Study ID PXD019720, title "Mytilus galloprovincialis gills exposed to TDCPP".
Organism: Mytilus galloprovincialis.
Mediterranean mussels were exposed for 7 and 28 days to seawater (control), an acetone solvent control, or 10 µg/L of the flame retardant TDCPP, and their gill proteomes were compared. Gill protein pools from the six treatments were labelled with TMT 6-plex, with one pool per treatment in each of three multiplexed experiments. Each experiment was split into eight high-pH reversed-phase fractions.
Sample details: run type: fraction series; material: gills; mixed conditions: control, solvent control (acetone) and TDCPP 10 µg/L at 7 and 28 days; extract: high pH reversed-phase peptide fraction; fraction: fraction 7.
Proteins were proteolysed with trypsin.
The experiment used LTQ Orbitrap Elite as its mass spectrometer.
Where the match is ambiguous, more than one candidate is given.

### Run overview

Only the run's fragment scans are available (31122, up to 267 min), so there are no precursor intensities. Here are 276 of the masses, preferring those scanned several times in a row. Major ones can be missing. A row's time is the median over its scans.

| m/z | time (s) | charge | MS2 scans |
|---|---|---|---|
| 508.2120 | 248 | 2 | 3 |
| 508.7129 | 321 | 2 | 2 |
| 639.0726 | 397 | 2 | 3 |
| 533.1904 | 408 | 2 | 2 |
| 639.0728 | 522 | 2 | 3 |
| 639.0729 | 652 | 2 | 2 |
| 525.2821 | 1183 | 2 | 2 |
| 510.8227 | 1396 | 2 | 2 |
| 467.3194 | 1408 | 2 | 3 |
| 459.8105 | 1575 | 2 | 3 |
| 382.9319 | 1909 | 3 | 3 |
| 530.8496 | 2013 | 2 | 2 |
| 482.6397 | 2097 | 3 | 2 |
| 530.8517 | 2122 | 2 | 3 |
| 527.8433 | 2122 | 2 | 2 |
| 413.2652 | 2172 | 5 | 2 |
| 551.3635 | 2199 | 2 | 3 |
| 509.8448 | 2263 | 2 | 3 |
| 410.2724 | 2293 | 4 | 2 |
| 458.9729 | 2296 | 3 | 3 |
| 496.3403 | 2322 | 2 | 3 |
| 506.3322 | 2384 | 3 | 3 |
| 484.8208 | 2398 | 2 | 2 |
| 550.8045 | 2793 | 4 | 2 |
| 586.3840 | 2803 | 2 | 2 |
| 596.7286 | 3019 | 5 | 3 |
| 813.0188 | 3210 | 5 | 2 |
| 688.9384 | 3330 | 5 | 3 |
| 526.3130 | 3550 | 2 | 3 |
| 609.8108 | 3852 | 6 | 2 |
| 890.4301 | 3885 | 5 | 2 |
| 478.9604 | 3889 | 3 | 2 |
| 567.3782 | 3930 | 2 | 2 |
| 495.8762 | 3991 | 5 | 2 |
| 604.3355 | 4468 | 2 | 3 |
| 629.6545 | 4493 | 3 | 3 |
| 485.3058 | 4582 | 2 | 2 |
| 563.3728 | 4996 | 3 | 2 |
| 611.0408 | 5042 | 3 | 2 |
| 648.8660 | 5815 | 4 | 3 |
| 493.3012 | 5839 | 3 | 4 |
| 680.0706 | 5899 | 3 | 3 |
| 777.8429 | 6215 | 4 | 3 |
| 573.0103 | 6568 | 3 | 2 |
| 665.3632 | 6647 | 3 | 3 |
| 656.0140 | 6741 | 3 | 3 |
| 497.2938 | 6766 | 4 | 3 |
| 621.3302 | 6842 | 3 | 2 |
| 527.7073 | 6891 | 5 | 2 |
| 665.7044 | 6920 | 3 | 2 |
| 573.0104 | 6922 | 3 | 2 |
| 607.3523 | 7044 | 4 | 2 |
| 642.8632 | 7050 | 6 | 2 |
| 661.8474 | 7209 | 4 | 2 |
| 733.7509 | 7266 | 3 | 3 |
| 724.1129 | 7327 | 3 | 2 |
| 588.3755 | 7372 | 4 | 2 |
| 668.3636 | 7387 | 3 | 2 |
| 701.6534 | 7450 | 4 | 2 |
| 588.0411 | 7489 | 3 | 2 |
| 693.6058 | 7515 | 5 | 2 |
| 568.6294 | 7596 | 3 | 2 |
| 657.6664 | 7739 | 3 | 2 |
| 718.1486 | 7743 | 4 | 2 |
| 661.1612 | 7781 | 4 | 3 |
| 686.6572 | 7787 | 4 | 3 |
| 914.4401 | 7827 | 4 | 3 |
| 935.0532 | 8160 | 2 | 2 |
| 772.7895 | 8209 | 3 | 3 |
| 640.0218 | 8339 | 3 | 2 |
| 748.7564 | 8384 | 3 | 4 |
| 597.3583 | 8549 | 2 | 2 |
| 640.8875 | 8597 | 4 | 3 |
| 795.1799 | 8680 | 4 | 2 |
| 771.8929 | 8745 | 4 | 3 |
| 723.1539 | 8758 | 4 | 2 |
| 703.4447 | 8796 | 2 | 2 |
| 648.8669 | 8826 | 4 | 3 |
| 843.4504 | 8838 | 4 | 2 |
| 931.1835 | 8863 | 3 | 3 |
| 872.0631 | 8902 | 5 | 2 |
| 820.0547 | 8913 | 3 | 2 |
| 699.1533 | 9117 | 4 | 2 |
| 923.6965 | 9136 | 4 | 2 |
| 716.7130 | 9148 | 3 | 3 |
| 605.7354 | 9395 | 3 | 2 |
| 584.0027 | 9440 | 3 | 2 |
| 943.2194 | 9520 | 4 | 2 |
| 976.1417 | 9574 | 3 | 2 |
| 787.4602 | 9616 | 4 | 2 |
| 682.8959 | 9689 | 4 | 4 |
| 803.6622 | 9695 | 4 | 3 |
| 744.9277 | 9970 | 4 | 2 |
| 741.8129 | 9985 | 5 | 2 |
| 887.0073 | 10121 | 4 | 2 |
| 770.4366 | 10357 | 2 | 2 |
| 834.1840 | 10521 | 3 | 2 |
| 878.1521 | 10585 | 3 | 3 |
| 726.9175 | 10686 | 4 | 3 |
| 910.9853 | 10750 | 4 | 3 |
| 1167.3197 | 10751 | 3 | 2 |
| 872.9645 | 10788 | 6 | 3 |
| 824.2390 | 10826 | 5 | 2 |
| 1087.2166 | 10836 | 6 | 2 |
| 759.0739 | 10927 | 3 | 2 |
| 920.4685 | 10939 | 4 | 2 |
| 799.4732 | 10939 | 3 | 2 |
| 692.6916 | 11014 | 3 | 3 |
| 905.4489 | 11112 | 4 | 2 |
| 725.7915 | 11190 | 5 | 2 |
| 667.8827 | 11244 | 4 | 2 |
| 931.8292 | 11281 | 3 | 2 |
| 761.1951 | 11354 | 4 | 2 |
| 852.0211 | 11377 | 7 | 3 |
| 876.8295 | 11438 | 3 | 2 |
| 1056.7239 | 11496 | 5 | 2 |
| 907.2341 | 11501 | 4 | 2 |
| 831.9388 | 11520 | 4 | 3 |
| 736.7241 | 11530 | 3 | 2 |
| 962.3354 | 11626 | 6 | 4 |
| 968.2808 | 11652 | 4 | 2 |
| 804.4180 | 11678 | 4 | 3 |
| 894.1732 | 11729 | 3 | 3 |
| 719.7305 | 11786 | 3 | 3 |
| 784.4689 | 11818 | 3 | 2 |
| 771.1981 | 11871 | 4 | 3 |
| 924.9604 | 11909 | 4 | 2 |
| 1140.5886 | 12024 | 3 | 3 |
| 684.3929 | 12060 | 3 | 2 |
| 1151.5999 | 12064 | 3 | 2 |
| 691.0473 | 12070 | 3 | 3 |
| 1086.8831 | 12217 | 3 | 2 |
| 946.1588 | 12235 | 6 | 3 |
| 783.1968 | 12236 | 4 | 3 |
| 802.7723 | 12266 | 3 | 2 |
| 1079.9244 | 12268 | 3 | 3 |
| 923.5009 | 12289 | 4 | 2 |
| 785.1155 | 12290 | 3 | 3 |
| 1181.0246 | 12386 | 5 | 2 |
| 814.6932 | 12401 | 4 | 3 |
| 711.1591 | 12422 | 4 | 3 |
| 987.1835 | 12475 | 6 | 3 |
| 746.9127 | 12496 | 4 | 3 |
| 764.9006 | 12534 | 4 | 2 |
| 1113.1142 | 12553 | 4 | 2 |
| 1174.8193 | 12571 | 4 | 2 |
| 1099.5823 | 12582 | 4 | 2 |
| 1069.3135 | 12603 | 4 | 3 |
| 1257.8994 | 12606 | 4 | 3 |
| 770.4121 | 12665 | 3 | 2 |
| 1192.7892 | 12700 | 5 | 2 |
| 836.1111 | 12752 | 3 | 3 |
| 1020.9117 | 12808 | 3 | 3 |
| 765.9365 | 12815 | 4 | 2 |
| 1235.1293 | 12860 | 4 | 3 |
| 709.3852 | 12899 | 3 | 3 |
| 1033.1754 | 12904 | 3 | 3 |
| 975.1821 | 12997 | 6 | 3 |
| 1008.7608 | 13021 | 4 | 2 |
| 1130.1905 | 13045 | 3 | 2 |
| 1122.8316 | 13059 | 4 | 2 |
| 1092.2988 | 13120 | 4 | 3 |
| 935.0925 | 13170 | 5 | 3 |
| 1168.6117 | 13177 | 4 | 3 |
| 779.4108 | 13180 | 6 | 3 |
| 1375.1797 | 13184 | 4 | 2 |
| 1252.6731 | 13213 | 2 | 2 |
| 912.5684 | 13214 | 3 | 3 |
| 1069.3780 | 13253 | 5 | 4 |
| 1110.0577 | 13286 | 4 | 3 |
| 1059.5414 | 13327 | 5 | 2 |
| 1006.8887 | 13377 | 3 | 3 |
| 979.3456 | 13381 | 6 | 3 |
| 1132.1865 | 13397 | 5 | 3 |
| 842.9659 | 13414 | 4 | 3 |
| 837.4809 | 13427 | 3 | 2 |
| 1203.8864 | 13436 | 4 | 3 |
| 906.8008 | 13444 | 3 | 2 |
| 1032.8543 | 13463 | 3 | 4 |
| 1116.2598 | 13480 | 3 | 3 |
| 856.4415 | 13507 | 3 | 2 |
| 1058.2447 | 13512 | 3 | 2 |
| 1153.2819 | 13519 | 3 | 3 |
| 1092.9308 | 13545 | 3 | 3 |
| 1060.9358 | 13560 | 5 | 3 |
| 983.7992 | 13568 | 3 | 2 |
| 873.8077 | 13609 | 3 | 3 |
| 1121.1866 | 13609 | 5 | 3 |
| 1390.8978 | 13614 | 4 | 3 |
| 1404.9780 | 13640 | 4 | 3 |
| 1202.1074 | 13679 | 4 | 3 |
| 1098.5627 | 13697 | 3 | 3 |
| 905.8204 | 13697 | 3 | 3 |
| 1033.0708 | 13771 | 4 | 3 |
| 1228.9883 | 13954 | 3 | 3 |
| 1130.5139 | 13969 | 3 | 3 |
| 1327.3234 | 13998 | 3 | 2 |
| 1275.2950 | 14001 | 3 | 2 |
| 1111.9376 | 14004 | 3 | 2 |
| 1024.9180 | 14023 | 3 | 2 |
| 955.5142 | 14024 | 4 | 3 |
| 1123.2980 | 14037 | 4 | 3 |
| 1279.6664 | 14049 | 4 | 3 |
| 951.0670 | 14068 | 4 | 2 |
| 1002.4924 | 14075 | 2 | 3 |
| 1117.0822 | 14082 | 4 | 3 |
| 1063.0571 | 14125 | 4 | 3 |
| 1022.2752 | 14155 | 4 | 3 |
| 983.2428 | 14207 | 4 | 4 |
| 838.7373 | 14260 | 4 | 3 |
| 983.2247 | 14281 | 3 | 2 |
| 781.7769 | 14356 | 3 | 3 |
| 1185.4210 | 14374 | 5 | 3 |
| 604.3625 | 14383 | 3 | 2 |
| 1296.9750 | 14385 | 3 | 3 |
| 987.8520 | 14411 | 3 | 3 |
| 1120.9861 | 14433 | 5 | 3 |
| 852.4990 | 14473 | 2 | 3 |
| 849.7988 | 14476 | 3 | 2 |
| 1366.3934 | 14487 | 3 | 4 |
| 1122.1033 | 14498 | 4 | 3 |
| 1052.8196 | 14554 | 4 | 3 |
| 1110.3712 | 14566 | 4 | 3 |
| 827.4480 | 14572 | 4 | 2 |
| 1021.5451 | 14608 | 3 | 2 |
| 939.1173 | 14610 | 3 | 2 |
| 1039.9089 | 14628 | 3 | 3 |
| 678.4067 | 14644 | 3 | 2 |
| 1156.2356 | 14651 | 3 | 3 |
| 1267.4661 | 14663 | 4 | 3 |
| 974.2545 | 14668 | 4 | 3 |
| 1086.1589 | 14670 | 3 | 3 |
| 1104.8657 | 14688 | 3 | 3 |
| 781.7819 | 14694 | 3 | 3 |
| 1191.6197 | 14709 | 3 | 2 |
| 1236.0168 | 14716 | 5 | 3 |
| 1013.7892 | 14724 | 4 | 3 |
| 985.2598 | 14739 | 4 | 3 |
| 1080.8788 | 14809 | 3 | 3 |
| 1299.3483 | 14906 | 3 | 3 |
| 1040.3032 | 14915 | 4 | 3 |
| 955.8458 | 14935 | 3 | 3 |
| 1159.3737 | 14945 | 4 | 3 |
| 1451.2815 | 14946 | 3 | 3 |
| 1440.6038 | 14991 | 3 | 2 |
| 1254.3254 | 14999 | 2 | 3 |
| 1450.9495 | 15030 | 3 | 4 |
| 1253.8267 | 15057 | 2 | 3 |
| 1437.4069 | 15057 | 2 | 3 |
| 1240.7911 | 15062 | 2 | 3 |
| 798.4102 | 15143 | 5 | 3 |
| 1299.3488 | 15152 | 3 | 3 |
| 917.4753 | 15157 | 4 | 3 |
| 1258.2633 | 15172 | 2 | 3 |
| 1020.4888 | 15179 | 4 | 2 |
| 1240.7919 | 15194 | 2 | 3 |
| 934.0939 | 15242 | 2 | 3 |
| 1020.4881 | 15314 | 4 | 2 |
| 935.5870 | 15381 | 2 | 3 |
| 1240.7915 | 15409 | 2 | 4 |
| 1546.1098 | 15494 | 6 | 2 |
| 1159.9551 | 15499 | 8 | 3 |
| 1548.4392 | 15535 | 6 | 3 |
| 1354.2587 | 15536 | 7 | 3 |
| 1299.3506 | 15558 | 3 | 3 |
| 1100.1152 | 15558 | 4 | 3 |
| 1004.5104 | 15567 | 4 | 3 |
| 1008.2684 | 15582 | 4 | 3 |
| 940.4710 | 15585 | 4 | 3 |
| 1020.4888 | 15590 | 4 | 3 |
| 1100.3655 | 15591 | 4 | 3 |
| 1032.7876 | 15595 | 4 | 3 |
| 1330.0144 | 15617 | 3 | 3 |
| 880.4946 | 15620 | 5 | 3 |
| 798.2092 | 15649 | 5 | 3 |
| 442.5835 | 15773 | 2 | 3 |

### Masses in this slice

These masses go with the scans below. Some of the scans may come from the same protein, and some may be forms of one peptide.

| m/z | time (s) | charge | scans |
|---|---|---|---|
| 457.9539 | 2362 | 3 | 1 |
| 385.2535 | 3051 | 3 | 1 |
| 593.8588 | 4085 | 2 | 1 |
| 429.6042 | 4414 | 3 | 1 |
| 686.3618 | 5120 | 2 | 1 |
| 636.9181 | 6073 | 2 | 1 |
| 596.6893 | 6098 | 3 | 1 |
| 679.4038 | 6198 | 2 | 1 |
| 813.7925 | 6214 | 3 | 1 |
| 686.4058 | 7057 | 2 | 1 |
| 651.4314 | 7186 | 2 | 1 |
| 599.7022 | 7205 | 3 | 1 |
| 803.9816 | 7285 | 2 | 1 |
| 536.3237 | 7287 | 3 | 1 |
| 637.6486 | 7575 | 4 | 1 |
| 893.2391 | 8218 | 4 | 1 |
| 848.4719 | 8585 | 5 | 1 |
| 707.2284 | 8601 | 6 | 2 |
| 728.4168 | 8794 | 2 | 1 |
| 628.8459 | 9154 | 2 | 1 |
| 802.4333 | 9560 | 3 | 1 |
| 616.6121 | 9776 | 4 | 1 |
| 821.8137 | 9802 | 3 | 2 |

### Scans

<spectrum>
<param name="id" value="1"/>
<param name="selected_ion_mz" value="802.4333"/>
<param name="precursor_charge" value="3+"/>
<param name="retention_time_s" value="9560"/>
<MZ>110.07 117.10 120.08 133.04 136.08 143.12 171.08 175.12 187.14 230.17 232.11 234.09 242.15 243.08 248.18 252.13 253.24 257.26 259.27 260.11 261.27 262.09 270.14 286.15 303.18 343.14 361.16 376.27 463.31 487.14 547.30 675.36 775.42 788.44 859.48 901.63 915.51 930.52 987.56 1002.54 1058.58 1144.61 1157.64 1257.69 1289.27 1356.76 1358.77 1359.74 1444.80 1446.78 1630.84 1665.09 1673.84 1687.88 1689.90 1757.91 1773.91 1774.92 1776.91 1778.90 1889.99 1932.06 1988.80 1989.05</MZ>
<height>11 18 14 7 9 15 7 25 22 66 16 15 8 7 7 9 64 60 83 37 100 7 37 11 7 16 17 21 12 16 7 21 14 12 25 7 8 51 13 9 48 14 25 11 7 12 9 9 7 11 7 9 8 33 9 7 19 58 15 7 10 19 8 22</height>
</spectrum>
First choice: VC(+57.02)TISGASDK(+229.16)VQAAIQMIQR (firm)
From: Far upstream element-binding protein (MGAL_10B027877, A0A8B6FWW3)
Peaks accounted for: 133.04 = imm C(cam), 175.12 = y1, 230.17 = cleaved tag, 232.11 = a2, 260.11 = b2, 286.15 = y2-17, 303.18 = y2, 343.14 = b3-18, 361.16 = b3, 547.30 = y4, 675.36 = y5, 788.44 = y6, 859.48 = y7, 930.52 = y8, 1058.58 = y9, 1144.61 = y19-18^2+, 1157.64 = y10, 1932.06 = y16

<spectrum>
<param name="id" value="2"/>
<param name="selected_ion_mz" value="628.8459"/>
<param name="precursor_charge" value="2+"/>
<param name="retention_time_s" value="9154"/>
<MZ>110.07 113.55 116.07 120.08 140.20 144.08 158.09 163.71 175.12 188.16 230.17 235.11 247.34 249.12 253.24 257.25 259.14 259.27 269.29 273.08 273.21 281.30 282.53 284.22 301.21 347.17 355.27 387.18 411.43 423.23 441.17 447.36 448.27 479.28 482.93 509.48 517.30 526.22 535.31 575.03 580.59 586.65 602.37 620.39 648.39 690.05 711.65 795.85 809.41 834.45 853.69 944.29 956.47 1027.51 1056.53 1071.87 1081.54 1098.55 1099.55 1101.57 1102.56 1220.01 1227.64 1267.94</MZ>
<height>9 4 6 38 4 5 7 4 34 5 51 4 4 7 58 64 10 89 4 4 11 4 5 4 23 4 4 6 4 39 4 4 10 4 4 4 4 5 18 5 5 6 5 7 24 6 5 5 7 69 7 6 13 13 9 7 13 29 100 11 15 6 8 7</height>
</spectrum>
First choice: (+229.16)-AFSLADFTR (firm)
From: Uncharacterized protein (MGAL_10B067398, A0A8B6BJD9)
Peaks accounted for: 120.08 = imm F, 158.09 = y1-17, 175.12 = y1, 230.17 = cleaved tag, 259.14 = y2-17, 273.21 = a1, 301.21 = b1, 387.18 = internal-SLAD, 423.23 = y3, 448.27 = b2, 517.30 = b3-18, 535.31 = b3, 620.39 = a4, 648.39 = b4, 809.41 = y7, 834.45 = b6, 956.47 = y8

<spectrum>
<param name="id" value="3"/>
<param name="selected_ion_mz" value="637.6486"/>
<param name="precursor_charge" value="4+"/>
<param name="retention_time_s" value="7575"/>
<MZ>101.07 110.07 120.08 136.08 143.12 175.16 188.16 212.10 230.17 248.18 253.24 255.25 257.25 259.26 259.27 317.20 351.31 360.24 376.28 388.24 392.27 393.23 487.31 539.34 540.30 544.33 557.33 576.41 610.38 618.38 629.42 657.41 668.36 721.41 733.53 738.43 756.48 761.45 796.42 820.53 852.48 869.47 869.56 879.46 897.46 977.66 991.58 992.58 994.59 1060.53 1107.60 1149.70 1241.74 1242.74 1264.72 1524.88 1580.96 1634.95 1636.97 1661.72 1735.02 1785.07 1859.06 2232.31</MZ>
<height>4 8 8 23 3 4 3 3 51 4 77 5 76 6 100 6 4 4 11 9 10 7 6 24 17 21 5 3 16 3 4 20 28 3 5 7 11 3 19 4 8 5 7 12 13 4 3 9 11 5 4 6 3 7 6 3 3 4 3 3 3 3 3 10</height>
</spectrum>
First choice: (+229.16)-SAVGIVIGK(+229.16)N(+0.98)GDMIK(+229.16)K(+229.16) (good)
From: Far upstream element-binding protein (MGAL_10B027877, A0A8B6FWW3)
Peaks accounted for: 230.17 = cleaved tag, 317.20 = b1, 360.24 = a2, 376.28 = y1, 388.24 = b2, 487.31 = b3, 544.33 = b4, 629.42 = a5, 657.41 = b5, 733.53 = y2, 756.48 = b6, 869.56 = b7, 977.66 = y4, 1149.70 = y6, 1264.72 = y7

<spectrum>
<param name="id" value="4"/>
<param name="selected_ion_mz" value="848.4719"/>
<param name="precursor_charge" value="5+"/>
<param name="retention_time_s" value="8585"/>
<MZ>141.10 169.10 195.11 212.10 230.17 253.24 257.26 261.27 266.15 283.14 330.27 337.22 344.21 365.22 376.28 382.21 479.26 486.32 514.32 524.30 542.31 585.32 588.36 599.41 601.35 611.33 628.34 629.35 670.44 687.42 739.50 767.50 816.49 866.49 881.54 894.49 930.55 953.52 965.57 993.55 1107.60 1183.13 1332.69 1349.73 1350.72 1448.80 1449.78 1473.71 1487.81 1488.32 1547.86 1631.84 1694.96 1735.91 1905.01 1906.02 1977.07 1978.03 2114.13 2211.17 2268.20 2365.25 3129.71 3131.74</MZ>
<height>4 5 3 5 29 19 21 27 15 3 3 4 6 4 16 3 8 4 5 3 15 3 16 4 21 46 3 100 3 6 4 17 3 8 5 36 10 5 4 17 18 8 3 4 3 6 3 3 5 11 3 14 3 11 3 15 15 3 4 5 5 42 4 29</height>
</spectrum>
First choice: (+229.16)-GGPTSPPAVNPALQK(+229.16)PGPHAGLGMVVTEEFRVPDK(+229.16) (firm)
From: Far upstream element-binding protein (MGAL_10B027877, A0A8B6FWW3)
Peaks accounted for: 141.10 = internal-PA-28, 169.10 = internal-PA, 195.11 = internal-PP, 212.10 = internal-NP, 230.17 = cleaved tag, 266.15 = internal-PPA, 283.14 = internal-NPA, 344.21 = b2, 365.22 = internal-PPAV, 376.28 = y1, 382.21 = internal-PAVN, 479.26 = internal-PPAVN, 486.32 = internal-QK(+229.16), 514.32 = a4, 524.30 = b4-18, 542.31 = b4, 588.36 = y3, 599.41 = internal-LQK(+229.16), 601.35 = a5, 611.33 = b5-18, 629.35 = b5, 670.44 = internal-ALQK(+229.16), 687.42 = y4, 767.50 = internal-PALQK(+229.16), 866.49 = a8, 894.49 = b8, 953.52 = y15^2+, 993.55 = b9, 1107.60 = b10, 1183.13 = y20^2+, 1332.69 = y9-17, 1349.73 = y9, 1448.80 = y10, 1547.86 = y11, 1735.91 = y13, 1906.02 = y15, 1977.07 = y16, 2114.13 = y17, 2211.17 = y18, 2268.20 = y19, 2365.25 = y20, 3131.74 = y25

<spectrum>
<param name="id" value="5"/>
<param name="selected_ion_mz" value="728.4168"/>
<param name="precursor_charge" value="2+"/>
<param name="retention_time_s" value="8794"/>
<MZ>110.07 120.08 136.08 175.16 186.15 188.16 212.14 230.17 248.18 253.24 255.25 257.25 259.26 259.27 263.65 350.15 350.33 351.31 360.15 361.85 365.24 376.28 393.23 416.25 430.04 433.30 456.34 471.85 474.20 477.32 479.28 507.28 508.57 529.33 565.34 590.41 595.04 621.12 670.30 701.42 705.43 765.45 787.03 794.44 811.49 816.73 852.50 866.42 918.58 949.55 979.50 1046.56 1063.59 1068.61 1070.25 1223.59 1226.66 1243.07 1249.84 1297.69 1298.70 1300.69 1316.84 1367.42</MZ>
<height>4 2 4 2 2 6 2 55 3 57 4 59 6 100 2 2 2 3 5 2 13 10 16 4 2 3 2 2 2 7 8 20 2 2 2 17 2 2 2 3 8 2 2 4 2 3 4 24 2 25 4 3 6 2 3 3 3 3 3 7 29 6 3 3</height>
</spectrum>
First choice: (+229.16)-YNPFDLTK(+229.16) (firm)
From: Catalase (MGAL_10B010952, A0A8B6BJ32)
Peaks accounted for: 120.08 = imm F, 136.08 = imm Y, 230.17 = cleaved tag, 360.15 = internal-PFD, 365.24 = a1, 376.28 = y1, 393.23 = b1, 474.20 = internal-NPFD, 477.32 = y2, 479.28 = a2, 507.28 = b2, 590.41 = y3, 705.43 = y4, 852.50 = y5, 866.42 = b5, 949.55 = y6, 979.50 = b6, 1046.56 = y7-17, 1063.59 = y7

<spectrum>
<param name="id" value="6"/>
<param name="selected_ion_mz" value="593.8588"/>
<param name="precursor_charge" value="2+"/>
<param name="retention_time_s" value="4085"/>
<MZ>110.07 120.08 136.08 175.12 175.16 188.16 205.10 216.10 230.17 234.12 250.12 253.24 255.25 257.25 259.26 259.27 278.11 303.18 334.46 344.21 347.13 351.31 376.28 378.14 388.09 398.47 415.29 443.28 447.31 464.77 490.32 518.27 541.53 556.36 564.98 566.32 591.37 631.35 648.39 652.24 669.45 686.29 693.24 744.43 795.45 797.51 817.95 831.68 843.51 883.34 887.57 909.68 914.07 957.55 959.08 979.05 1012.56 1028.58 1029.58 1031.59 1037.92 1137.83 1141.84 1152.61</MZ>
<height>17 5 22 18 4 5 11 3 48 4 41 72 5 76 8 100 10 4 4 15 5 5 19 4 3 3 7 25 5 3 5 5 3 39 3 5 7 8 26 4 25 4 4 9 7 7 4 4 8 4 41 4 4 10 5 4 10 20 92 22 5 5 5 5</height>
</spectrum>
First choice: (+229.16)-NVLIQSQR (good)
From: Uncharacterized protein (MGAL_10B026829, A0A8B6HMS4)
Peaks accounted for: 175.12 = y1, 230.17 = cleaved tag, 303.18 = y2, 344.21 = b1, 415.29 = a2, 443.28 = b2, 518.27 = y4, 556.36 = b3, 631.35 = y5, 669.45 = b4, 744.43 = y6, 797.51 = b5, 843.51 = y7

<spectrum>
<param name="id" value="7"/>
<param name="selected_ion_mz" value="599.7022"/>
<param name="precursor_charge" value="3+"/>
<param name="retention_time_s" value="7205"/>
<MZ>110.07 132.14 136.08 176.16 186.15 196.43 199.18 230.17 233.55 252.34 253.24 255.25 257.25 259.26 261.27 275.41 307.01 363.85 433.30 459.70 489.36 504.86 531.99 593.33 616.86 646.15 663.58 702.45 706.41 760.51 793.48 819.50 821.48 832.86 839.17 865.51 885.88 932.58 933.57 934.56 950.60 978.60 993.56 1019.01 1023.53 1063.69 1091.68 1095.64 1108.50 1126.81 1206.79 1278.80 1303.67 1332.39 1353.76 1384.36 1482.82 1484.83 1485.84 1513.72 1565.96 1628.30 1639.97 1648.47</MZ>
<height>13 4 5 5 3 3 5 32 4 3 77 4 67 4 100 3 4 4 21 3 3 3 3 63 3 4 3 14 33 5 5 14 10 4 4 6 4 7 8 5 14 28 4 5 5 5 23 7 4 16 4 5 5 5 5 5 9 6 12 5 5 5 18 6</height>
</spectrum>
First choice: (+229.16)-K(+229.16)DYLLIC(+57.02)GK(+229.16) (firm)
From: 2'-5'-oligoadenylate synthetase 1 domain-containing protein (MGAL_10B081065, A0A8B6D4F3)
Peaks accounted for: 136.08 = imm Y, 230.17 = cleaved tag, 433.30 = y2, 593.33 = y3, 702.45 = b2, 706.41 = y4, 819.50 = y5, 865.51 = b3, 932.58 = y6, 950.60 = a4, 978.60 = b4, 1063.69 = a5, 1091.68 = b5, 1095.64 = y7

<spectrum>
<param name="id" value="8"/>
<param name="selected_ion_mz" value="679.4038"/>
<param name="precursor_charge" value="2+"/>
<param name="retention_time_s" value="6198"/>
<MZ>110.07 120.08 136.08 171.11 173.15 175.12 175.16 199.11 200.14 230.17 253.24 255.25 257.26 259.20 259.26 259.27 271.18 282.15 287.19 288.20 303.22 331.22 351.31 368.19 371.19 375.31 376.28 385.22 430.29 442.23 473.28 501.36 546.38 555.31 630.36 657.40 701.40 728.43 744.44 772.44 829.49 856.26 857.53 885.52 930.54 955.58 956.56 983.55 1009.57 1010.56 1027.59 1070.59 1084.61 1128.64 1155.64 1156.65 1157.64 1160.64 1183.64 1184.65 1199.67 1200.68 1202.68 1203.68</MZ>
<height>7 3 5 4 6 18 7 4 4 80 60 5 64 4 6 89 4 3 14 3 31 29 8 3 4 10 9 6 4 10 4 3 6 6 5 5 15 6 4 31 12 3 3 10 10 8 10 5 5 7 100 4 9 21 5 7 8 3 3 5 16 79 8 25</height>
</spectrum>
First choice: (+229.16)-TPTTAALANLR (firm)
From: Uncharacterized protein (MGAL_10B026829, A0A8B6HMS4)
Peaks accounted for: 175.12 = y1, 230.17 = cleaved tag, 271.18 = y2-17, 288.20 = y2, 303.22 = a1, 331.22 = b1, 371.19 = internal-PTTA, 385.22 = y3-17, 442.23 = internal-PTTAA, 473.28 = y4, 555.31 = internal-PTTAAL, 630.36 = b4, 657.40 = y6, 701.40 = b5, 744.44 = a6, 772.44 = b6, 829.49 = y8, 857.53 = a7, 885.52 = b7, 930.54 = y9, 956.56 = b8, 1009.57 = y10-18, 1010.56 = y10-17, 1027.59 = y10

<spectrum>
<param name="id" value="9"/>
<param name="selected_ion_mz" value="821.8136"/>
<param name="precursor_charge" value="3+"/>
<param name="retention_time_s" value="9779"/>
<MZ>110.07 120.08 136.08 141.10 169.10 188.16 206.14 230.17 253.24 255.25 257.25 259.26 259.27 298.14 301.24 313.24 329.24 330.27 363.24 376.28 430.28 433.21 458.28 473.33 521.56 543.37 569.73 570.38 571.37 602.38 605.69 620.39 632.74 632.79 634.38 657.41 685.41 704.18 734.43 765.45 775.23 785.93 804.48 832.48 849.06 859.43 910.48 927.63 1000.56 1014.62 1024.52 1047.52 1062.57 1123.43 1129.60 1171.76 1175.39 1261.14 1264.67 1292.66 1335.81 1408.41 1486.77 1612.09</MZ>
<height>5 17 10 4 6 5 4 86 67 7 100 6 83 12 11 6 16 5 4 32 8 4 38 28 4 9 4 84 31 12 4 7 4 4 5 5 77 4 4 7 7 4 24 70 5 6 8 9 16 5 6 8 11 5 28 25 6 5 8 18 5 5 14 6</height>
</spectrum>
First choice: (+229.16)-VEINFPAEYPFK(+229.16)PPK(+229.16) (firm)
From: E2 ubiquitin-conjugating enzyme (MGAL_10B004795, A0A8B6HL49)
Peaks accounted for: 120.08 = imm F, 136.08 = imm Y, 141.10 = internal-PA-28, 169.10 = internal-PA, 230.17 = cleaved tag, 298.14 = internal-PAE, 301.24 = a1, 329.24 = b1, 376.28 = y1, 430.28 = a2, 458.28 = b2, 473.33 = y2, 543.37 = a3, 570.38 = y3, 571.37 = b3, 602.38 = internal-PFK(+229.16), 657.41 = a4, 685.41 = b4, 765.45 = internal-YPFK(+229.16), 804.48 = a5, 832.48 = b5, 927.63 = y4, 1000.56 = b7, 1129.60 = b8, 1171.76 = y6

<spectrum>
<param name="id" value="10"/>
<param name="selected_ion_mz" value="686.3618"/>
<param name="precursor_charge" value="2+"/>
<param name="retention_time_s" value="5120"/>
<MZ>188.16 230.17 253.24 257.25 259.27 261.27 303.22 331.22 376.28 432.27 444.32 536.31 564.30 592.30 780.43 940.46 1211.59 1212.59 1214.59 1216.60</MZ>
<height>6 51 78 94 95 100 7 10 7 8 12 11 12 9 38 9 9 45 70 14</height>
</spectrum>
First choice: (+229.16)-TTC(+57.02)PFC(+57.02)K(+229.16) (firm)
From: thioredoxin-disulfide reductase (NADPH) (MGAL_10B081828, A0A8B6BUY9)
Peaks accounted for: 230.17 = cleaved tag, 303.22 = a1, 331.22 = b1, 376.28 = y1, 432.27 = b2, 536.31 = y2, 564.30 = a3, 592.30 = b3, 780.43 = y4, 940.46 = y5

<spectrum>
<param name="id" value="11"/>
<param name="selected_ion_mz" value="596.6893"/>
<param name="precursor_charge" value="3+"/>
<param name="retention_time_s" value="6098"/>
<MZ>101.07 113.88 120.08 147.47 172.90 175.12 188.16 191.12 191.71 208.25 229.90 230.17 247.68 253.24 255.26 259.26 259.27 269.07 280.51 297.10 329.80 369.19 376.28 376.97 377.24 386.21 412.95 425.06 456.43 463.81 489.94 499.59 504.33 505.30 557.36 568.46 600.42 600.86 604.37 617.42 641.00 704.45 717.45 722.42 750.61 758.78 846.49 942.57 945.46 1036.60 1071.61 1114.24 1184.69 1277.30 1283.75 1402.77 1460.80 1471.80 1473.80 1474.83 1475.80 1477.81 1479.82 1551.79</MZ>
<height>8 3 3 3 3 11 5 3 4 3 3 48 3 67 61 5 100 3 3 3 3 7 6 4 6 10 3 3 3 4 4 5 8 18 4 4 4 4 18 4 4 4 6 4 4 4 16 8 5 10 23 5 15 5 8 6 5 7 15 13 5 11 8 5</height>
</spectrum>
First choice: (+229.16)-FQVLEAQK(+229.16)PNR (firm)
From: Uncharacterized protein (MGAL_10B020840, A0A8B6FGP2)
Peaks accounted for: 101.07 = imm Q, 120.08 = imm F, 175.12 = y1, 230.17 = cleaved tag, 369.19 = y3-17, 377.24 = b1, 386.21 = y3, 505.30 = b2, 557.36 = internal-AQK(+229.16), 604.37 = b3, 717.45 = b4, 846.49 = b5, 942.57 = y6, 1071.61 = y7, 1184.69 = y8, 1283.75 = y9

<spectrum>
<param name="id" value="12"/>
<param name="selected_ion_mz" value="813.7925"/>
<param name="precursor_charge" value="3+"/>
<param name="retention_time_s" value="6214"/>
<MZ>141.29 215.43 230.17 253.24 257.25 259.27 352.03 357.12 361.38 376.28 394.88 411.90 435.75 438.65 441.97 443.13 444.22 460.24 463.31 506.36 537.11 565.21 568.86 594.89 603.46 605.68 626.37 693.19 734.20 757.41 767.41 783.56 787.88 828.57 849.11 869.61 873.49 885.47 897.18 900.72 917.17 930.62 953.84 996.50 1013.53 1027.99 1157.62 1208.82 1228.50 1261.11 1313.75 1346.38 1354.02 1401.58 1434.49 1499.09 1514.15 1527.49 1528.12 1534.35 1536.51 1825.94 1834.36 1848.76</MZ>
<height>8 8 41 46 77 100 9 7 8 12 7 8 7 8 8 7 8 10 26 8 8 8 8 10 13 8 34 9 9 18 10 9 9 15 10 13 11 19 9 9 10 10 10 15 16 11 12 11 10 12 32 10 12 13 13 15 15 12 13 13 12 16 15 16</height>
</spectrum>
First choice: (+229.16)-LK(+229.16)QQNQDLQQMYSK(+229.16) (firm)
From: Uncharacterized protein (MGAL_10B026829, A0A8B6HMS4)
Peaks accounted for: 230.17 = cleaved tag, 376.28 = y1, 463.31 = y2, 626.37 = y3, 757.41 = y4, 828.57 = b3, 885.47 = y5, 996.50 = y6-17, 1013.53 = y6, 1313.75 = b7

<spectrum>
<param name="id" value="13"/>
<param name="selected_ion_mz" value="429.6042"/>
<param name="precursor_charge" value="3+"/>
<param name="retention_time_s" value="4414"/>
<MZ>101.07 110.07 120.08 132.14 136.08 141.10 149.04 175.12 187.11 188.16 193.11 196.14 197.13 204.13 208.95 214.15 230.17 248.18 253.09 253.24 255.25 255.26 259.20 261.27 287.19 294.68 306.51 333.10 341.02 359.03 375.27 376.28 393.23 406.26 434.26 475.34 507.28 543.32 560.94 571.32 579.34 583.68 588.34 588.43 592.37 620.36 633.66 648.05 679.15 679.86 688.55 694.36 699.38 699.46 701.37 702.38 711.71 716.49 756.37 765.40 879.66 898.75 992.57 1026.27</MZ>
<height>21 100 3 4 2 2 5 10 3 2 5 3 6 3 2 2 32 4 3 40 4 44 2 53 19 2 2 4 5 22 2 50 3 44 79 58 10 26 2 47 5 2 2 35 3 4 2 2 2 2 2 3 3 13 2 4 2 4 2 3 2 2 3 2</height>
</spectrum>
First choice: (+229.16)-GFHQLVK(+229.16) (firm)
From: Uncharacterized protein (MGAL_10B020840, A0A8B6FGP2)
Peaks accounted for: 101.07 = imm Q, 110.07 = imm H, 120.08 = imm F, 230.17 = cleaved tag, 259.20 = a1, 287.19 = b1, 376.28 = y1, 406.26 = a2, 434.26 = b2, 475.34 = y2, 543.32 = a3, 571.32 = b3, 588.43 = y3, 699.38 = b4, 699.46 = y4-17, 716.49 = y4

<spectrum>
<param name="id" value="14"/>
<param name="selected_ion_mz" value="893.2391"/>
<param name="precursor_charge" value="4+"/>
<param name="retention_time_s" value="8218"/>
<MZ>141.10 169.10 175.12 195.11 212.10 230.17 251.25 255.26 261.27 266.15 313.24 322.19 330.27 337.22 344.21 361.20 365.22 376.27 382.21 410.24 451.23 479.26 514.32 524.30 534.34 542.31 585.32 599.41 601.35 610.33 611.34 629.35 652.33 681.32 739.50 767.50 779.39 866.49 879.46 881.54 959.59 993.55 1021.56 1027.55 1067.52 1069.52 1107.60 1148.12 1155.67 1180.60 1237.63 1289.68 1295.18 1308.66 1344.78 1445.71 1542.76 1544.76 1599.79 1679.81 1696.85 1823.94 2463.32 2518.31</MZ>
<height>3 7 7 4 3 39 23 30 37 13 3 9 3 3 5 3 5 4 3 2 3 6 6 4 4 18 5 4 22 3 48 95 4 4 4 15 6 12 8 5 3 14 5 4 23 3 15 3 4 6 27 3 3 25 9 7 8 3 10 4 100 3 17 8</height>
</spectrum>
Relative to scan 4, this peptide measures about 668.40 Da lighter. Recurring here: that scan's b2, b4, b5, b9 and b10. Shifted by that mass: scan 4's y9 to 681.32 (y5 here), y11 to 879.46 (y7 here), y13 to 1067.52 (y9 here), y15 to 1237.63 (y11 here), y16 to 1308.66 (y12 here).
First choice: (+229.16)-GGPTSPPAVNPALQK(+229.16)PGPHAGLGMVVTEEFR (firm)
From: Far upstream element-binding protein (MGAL_10B027877, A0A8B6FWW3)
Peaks accounted for: 141.10 = internal-PA-28, 169.10 = internal-PA, 175.12 = y1, 195.11 = internal-PP, 212.10 = internal-NP, 230.17 = cleaved tag, 266.15 = internal-PPA, 322.19 = y2, 344.21 = b2, 365.22 = internal-PPAV, 382.21 = internal-PAVN, 410.24 = internal-PALQ, 451.23 = y3, 479.26 = internal-PPAVN, 514.32 = a4, 524.30 = b4-18, 542.31 = b4, 599.41 = internal-LQK(+229.16), 601.35 = a5, 611.34 = b5-18, 629.35 = b5, 681.32 = y5, 767.50 = internal-PALQK(+229.16), 879.46 = y7, 993.55 = b9, 1027.55 = y17^2+, 1067.52 = y9, 1107.60 = b10, 1148.12 = y19^2+, 1180.60 = y10, 1237.63 = y11, 1308.66 = y12, 1445.71 = y13, 1542.76 = y14, 1599.79 = y15, 1679.81 = y16-17, 1696.85 = y16, 2463.32 = y21

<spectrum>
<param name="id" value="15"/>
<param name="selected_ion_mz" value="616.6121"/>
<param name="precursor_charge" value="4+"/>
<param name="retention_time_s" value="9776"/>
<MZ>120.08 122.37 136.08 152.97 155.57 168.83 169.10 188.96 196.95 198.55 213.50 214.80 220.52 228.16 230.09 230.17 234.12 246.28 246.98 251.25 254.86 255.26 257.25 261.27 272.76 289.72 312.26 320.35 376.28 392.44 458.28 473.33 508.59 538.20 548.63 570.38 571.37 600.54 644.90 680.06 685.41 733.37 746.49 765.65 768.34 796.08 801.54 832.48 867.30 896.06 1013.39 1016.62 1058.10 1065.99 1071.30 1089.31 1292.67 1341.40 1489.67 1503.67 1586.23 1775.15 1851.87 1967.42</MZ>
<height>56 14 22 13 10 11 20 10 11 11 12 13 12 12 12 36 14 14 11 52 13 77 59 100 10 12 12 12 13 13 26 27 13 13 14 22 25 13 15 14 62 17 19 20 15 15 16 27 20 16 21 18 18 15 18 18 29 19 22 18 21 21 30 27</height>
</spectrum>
The same neutral mass as scan 9, in a different charge state and at about the same time. Shared peaks include that scan's b2, b3, b4, b5, y1, y2 and y3.
First choice: (+229.16)-VEINFPAEYPFK(+229.16)PPK(+229.16) (firm)
From: E2 ubiquitin-conjugating enzyme (MGAL_10B004795, A0A8B6HL49)
Peaks accounted for: 120.08 = imm F, 136.08 = imm Y, 230.17 = cleaved tag, 376.28 = y1, 458.28 = b2, 473.33 = y2, 570.38 = y3, 571.37 = b3, 685.41 = b4, 832.48 = b5, 1292.67 = b9

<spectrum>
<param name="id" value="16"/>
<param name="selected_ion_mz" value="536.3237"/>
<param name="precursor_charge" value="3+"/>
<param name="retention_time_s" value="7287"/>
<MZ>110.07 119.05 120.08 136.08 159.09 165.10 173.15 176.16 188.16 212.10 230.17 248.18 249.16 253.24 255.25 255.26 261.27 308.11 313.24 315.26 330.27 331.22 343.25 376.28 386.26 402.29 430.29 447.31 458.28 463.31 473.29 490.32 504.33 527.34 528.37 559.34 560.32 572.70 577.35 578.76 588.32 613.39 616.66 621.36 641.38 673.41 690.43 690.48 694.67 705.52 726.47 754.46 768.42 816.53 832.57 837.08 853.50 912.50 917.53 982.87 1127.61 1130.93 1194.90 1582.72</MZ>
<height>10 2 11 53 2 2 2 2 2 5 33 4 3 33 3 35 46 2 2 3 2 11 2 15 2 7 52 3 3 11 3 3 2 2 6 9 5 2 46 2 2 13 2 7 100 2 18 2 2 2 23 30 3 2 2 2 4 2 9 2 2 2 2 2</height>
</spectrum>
First choice: (+229.16)-TVPNIYINSK(+229.16) (firm)
From: thioredoxin-disulfide reductase (NADPH) (MGAL_10B081828, A0A8B6BUY9)
Peaks accounted for: 136.08 = imm Y, 212.10 = internal-PN, 230.17 = cleaved tag, 331.22 = b1, 376.28 = y1, 402.29 = a2, 430.29 = b2, 463.31 = y2, 527.34 = b3, 559.34 = y3-18, 560.32 = y3-17, 577.35 = y3, 613.39 = a4, 641.38 = b4, 673.41 = y4-17, 690.43 = y4, 726.47 = a5, 754.46 = b5, 853.50 = y5, 917.53 = b6

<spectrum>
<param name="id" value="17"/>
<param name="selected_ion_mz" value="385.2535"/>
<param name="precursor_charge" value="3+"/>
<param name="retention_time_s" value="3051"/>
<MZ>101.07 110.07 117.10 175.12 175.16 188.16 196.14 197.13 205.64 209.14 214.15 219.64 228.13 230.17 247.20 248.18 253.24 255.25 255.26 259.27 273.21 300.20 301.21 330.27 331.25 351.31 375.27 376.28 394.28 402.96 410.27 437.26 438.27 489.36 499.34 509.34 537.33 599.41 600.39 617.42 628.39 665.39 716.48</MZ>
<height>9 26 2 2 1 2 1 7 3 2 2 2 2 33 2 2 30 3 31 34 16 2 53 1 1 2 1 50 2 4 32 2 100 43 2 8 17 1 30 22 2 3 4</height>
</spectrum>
First choice: (+229.16)-GHIGAIK(+229.16) (speculative)
From: Uncharacterized protein (MGAL_10B019837, A0A8B6FDR3), if the peptide is right
Peaks accounted for: 110.07 = imm H, 230.17 = cleaved tag, 376.28 = y1, 489.36 = y2, 509.34 = a3, 537.33 = b3, 599.41 = y4-18, 600.39 = y4-17, 617.42 = y4, 665.39 = b5

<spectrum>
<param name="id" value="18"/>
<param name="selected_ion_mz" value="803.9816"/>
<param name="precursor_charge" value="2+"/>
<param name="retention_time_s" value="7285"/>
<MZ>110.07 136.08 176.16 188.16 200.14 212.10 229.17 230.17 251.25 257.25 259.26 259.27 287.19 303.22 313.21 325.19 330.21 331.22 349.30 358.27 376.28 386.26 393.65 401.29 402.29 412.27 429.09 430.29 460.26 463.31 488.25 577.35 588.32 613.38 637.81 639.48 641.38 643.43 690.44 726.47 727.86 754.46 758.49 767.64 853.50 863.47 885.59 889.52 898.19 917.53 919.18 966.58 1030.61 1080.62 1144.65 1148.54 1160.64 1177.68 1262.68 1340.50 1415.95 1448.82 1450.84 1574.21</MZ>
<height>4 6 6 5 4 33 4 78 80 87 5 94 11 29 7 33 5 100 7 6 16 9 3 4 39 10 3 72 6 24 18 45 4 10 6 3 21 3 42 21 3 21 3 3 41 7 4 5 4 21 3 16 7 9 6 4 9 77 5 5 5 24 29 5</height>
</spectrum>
Same neutral mass as scan 16, in a different charge state and at about the same time. The peaks in common include that scan's b4, b5, b6, y1, y2, y3, y4 and y5.
First choice: (+229.16)-TVPNIYINSK(+229.16) (firm)
From: thioredoxin-disulfide reductase (NADPH) (MGAL_10B081828, A0A8B6BUY9)
Peaks accounted for: 136.08 = imm Y, 212.10 = internal-PN, 230.17 = cleaved tag, 303.22 = a1, 325.19 = internal-PNI, 331.22 = b1, 358.27 = y1-18, 376.28 = y1, 402.29 = a2, 412.27 = b2-18, 430.29 = b2, 463.31 = y2, 488.25 = internal-PNIY, 577.35 = y3, 613.38 = a4, 641.38 = b4, 690.44 = y4, 726.47 = a5, 754.46 = b5, 853.50 = y5, 917.53 = b6, 966.58 = y6, 1030.61 = b7, 1080.62 = y7, 1144.65 = b8, 1160.64 = y8-17, 1177.68 = y8

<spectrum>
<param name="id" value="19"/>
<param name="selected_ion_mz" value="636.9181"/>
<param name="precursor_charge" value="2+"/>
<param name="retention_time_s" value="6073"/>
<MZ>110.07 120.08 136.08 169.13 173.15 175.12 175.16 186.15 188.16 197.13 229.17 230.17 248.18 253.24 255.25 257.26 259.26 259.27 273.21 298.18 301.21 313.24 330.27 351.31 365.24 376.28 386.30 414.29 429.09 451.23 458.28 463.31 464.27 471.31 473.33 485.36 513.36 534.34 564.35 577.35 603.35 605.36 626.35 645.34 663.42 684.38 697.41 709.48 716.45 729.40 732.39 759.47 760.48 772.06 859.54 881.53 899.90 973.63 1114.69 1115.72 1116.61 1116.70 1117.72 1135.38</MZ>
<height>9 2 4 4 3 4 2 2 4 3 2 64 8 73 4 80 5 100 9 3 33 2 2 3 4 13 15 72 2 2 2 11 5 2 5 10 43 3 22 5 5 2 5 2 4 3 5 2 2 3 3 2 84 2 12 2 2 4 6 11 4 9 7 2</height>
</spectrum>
First choice: (+229.16)-ALVPVTSK(+229.16) (firm)
From: Uncharacterized protein (MGAL_10B009048, A0A8B6D5Q2)
Peaks accounted for: 230.17 = cleaved tag, 273.21 = a1, 298.18 = internal-PVT, 301.21 = b1, 376.28 = y1, 386.30 = a2, 414.29 = b2, 463.31 = y2, 485.36 = a3, 513.36 = b3, 564.35 = y3, 663.42 = y4, 709.48 = b5, 760.48 = y5, 859.54 = y6
Further peaks fit a co-eluting peptide: (+229.16)-YALYASK(+229.16), 2+, precursor 637.38. Ions: 464.27 = b2, 534.34 = y3, 577.35 = b3, 697.41 = y4, 881.53 = y6

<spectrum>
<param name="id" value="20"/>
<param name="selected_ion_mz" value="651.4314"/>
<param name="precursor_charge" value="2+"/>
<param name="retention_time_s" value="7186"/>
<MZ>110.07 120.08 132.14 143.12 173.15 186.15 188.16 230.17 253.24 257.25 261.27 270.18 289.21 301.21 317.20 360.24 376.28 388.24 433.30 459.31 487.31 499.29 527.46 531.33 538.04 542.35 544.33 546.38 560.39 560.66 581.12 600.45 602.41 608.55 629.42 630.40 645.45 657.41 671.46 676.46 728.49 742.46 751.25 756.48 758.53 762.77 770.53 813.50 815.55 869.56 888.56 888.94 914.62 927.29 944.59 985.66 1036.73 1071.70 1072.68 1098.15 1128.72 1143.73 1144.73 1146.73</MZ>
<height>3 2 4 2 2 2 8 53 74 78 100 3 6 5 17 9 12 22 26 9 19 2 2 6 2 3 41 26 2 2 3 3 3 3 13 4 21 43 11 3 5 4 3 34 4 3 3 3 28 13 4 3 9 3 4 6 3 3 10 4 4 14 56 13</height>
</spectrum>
Compared with scan 3, this peptide measures about 1245.72 Da lighter. The peaks in common include that scan's b1, b2, b3, b4, b5, b6, b7 and y1.
First choice: (+229.16)-SAVGIVIGK(+229.16) (firm)
From: Far upstream element-binding protein (MGAL_10B027877, A0A8B6FWW3)
Peaks accounted for: 230.17 = cleaved tag, 270.18 = internal-VGI, 289.21 = a1, 317.20 = b1, 360.24 = a2, 376.28 = y1, 388.24 = b2, 433.30 = y2, 459.31 = a3, 487.31 = b3, 544.33 = b4, 546.38 = y3, 629.42 = a5, 645.45 = y4, 657.41 = b5, 728.49 = a6, 756.48 = b6, 758.53 = y5, 815.55 = y6, 869.56 = b7, 914.62 = y7, 985.66 = y8

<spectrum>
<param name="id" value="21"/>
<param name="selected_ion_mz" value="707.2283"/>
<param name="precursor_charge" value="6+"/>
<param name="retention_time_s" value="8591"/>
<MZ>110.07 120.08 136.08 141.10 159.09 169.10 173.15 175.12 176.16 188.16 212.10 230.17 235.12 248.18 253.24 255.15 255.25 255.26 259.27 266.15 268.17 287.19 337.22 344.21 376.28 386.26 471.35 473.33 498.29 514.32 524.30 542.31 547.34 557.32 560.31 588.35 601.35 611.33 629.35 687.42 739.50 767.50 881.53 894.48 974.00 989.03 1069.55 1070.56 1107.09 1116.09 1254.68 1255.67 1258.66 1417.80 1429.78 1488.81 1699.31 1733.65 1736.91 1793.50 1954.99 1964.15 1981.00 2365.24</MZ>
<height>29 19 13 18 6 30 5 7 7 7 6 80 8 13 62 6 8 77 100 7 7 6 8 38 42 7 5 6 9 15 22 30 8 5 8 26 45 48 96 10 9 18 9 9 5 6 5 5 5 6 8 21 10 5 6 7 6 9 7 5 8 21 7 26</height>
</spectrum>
Same neutral mass as scan 4, in a different charge state and at about the same time. Recurring here: scan 4's b2, b4, b5, b8, y1, y3, y4 and y20.
First choice: (+229.16)-GGPTSPPAVNPALQK(+229.16)PGPHAGLGMVVTEEFRVPDK(+229.16) (good)
From: Far upstream element-binding protein (MGAL_10B027877, A0A8B6FWW3)
Peaks accounted for: 110.07 = imm H, 120.08 = imm F, 230.17 = cleaved tag, 266.15 = internal-PPA, 268.17 = internal-PAV, 287.19 = b1, 344.21 = b2, 376.28 = y1, 514.32 = a4, 524.30 = b4-18, 542.31 = b4, 560.31 = y12^3+, 588.35 = y3, 601.35 = a5, 611.33 = b5-18, 629.35 = b5, 687.42 = y4, 767.50 = internal-PALQK(+229.16), 894.48 = b8, 989.03 = y16^2+, 1258.66 = b12-17, 2365.24 = y20

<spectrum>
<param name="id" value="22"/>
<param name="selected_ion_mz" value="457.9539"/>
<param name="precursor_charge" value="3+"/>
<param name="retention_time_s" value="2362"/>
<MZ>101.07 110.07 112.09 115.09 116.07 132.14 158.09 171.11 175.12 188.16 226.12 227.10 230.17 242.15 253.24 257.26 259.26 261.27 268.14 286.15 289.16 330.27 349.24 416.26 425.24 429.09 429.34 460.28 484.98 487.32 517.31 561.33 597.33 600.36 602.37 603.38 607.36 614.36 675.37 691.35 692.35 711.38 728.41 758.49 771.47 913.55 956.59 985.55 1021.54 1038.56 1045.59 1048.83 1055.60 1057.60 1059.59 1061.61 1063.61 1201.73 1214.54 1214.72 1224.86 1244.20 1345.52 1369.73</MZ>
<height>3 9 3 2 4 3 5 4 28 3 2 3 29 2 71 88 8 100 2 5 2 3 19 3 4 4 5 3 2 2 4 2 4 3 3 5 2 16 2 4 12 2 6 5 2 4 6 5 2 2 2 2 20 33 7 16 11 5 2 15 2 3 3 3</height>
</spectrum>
First choice: (+229.16)-GK(+229.16)NPTLQR (good)
From: Uncharacterized protein (MGAL_10B073979, A0A8B6CJ23)
Peaks accounted for: 101.07 = imm Q, 112.09 = imm R-17, 158.09 = y1-17, 175.12 = y1, 230.17 = cleaved tag, 286.15 = y2-17, 416.26 = y3, 517.31 = y4, 597.33 = y5-17, 614.36 = y5, 711.38 = y6-17, 728.41 = y6, 758.49 = b3, 956.59 = b5

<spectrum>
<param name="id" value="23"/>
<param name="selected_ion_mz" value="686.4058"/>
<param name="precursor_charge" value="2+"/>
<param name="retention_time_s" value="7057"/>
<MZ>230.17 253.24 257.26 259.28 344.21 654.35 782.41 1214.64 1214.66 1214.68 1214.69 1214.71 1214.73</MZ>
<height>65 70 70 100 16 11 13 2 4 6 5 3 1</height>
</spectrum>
First choice: (+229.16)-NFYQLTK(+229.16) (good)
From: Cytochrome P450 (MGAL_10B010000, A0A8B6EJN2)
Peaks accounted for: 230.17 = cleaved tag, 344.21 = b1, 654.35 = b3, 782.41 = b4

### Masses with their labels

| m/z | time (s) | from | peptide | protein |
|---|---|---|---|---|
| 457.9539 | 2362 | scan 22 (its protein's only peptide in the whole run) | (+229.16)-GK(+229.16)NPTLQR | Uncharacterized protein (A0A8B6CJ23) (rests on one peptide) |
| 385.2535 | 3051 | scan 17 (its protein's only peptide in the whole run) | (+229.16)-GHIGAIK(+229.16) (only a guess) | Uncharacterized protein (A0A8B6FDR3), if the peptide is right (rests on one peptide) |
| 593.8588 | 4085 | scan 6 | (+229.16)-NVLIQSQR | Uncharacterized protein (A0A8B6HMS4) |
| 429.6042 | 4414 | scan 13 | (+229.16)-GFHQLVK(+229.16) | Uncharacterized protein (A0A8B6FGP2) |
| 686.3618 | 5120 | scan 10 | (+229.16)-TTC(+57.02)PFC(+57.02)K(+229.16) | thioredoxin-disulfide reductase (NADPH) (A0A8B6BUY9) |
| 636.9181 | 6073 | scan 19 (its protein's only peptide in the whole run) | (+229.16)-ALVPVTSK(+229.16) | Uncharacterized protein (A0A8B6D5Q2) (rests on one peptide) |
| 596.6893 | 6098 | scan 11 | (+229.16)-FQVLEAQK(+229.16)PNR | Uncharacterized protein (A0A8B6FGP2) |
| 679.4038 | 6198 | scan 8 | (+229.16)-TPTTAALANLR | Uncharacterized protein (A0A8B6HMS4) |
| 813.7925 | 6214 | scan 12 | (+229.16)-LK(+229.16)QQNQDLQQMYSK(+229.16) | Uncharacterized protein (A0A8B6HMS4) |
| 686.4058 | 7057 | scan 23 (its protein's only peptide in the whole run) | (+229.16)-NFYQLTK(+229.16) | Cytochrome P450 (A0A8B6EJN2) (rests on one peptide) |
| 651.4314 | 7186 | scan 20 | (+229.16)-SAVGIVIGK(+229.16) | Far upstream element-binding protein (A0A8B6FWW3) |
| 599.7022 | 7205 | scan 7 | (+229.16)-K(+229.16)DYLLIC(+57.02)GK(+229.16) | 2'-5'-oligoadenylate synthetase 1 domain-containing protein (A0A8B6D4F3) |
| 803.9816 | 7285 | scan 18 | (+229.16)-TVPNIYINSK(+229.16) | thioredoxin-disulfide reductase (NADPH) (A0A8B6BUY9) |
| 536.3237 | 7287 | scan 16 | (+229.16)-TVPNIYINSK(+229.16) | thioredoxin-disulfide reductase (NADPH) (A0A8B6BUY9) |
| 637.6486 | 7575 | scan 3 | (+229.16)-SAVGIVIGK(+229.16)N(+0.98)GDMIK(+229.16)K(+229.16) | Far upstream element-binding protein (A0A8B6FWW3) |
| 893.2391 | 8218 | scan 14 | (+229.16)-GGPTSPPAVNPALQK(+229.16)PGPHAGLGMVVTEEFR | Far upstream element-binding protein (A0A8B6FWW3) |
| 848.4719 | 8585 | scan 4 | (+229.16)-GGPTSPPAVNPALQK(+229.16)PGPHAGLGMVVTEEFRVPDK(+229.16) | Far upstream element-binding protein (A0A8B6FWW3) |
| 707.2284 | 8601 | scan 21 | (+229.16)-GGPTSPPAVNPALQK(+229.16)PGPHAGLGMVVTEEFRVPDK(+229.16) | Far upstream element-binding protein (A0A8B6FWW3) |
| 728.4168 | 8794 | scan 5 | (+229.16)-YNPFDLTK(+229.16) | Catalase (A0A8B6BJ32) |
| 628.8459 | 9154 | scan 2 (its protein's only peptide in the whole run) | (+229.16)-AFSLADFTR | Uncharacterized protein (A0A8B6BJD9) (rests on one peptide) |
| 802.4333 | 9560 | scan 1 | VC(+57.02)TISGASDK(+229.16)VQAAIQMIQR | Far upstream element-binding protein (A0A8B6FWW3) |
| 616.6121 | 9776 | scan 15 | (+229.16)-VEINFPAEYPFK(+229.16)PPK(+229.16) | E2 ubiquitin-conjugating enzyme (A0A8B6HL49) |
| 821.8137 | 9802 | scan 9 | (+229.16)-VEINFPAEYPFK(+229.16)PPK(+229.16) | E2 ubiquitin-conjugating enzyme (A0A8B6HL49) |

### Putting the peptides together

- Scans 1, 3, 4, 14, 20 and 21: 5 peptides of Far upstream element-binding protein (MGAL_10B027877, A0A8B6FWW3). These scans cover residues 88-122, 310-325 and 347-366 of its 727 residues.
- Scans 6, 8 and 12: 3 peptides of Uncharacterized protein (MGAL_10B026829, A0A8B6HMS4). These scans cover residues 537-550, 852-862 and 884-891 of its 1111 residues.
- Scans 10, 16 and 18: 2 peptides of thioredoxin-disulfide reductase (NADPH) (MGAL_10B081828, A0A8B6BUY9). These scans cover residues 29-35 and 74-83 of its 598 residues.
- Scans 11 and 13: 2 peptides of Uncharacterized protein (MGAL_10B020840, A0A8B6FGP2). These scans cover residues 166-172 and 398-408 of its 820 residues.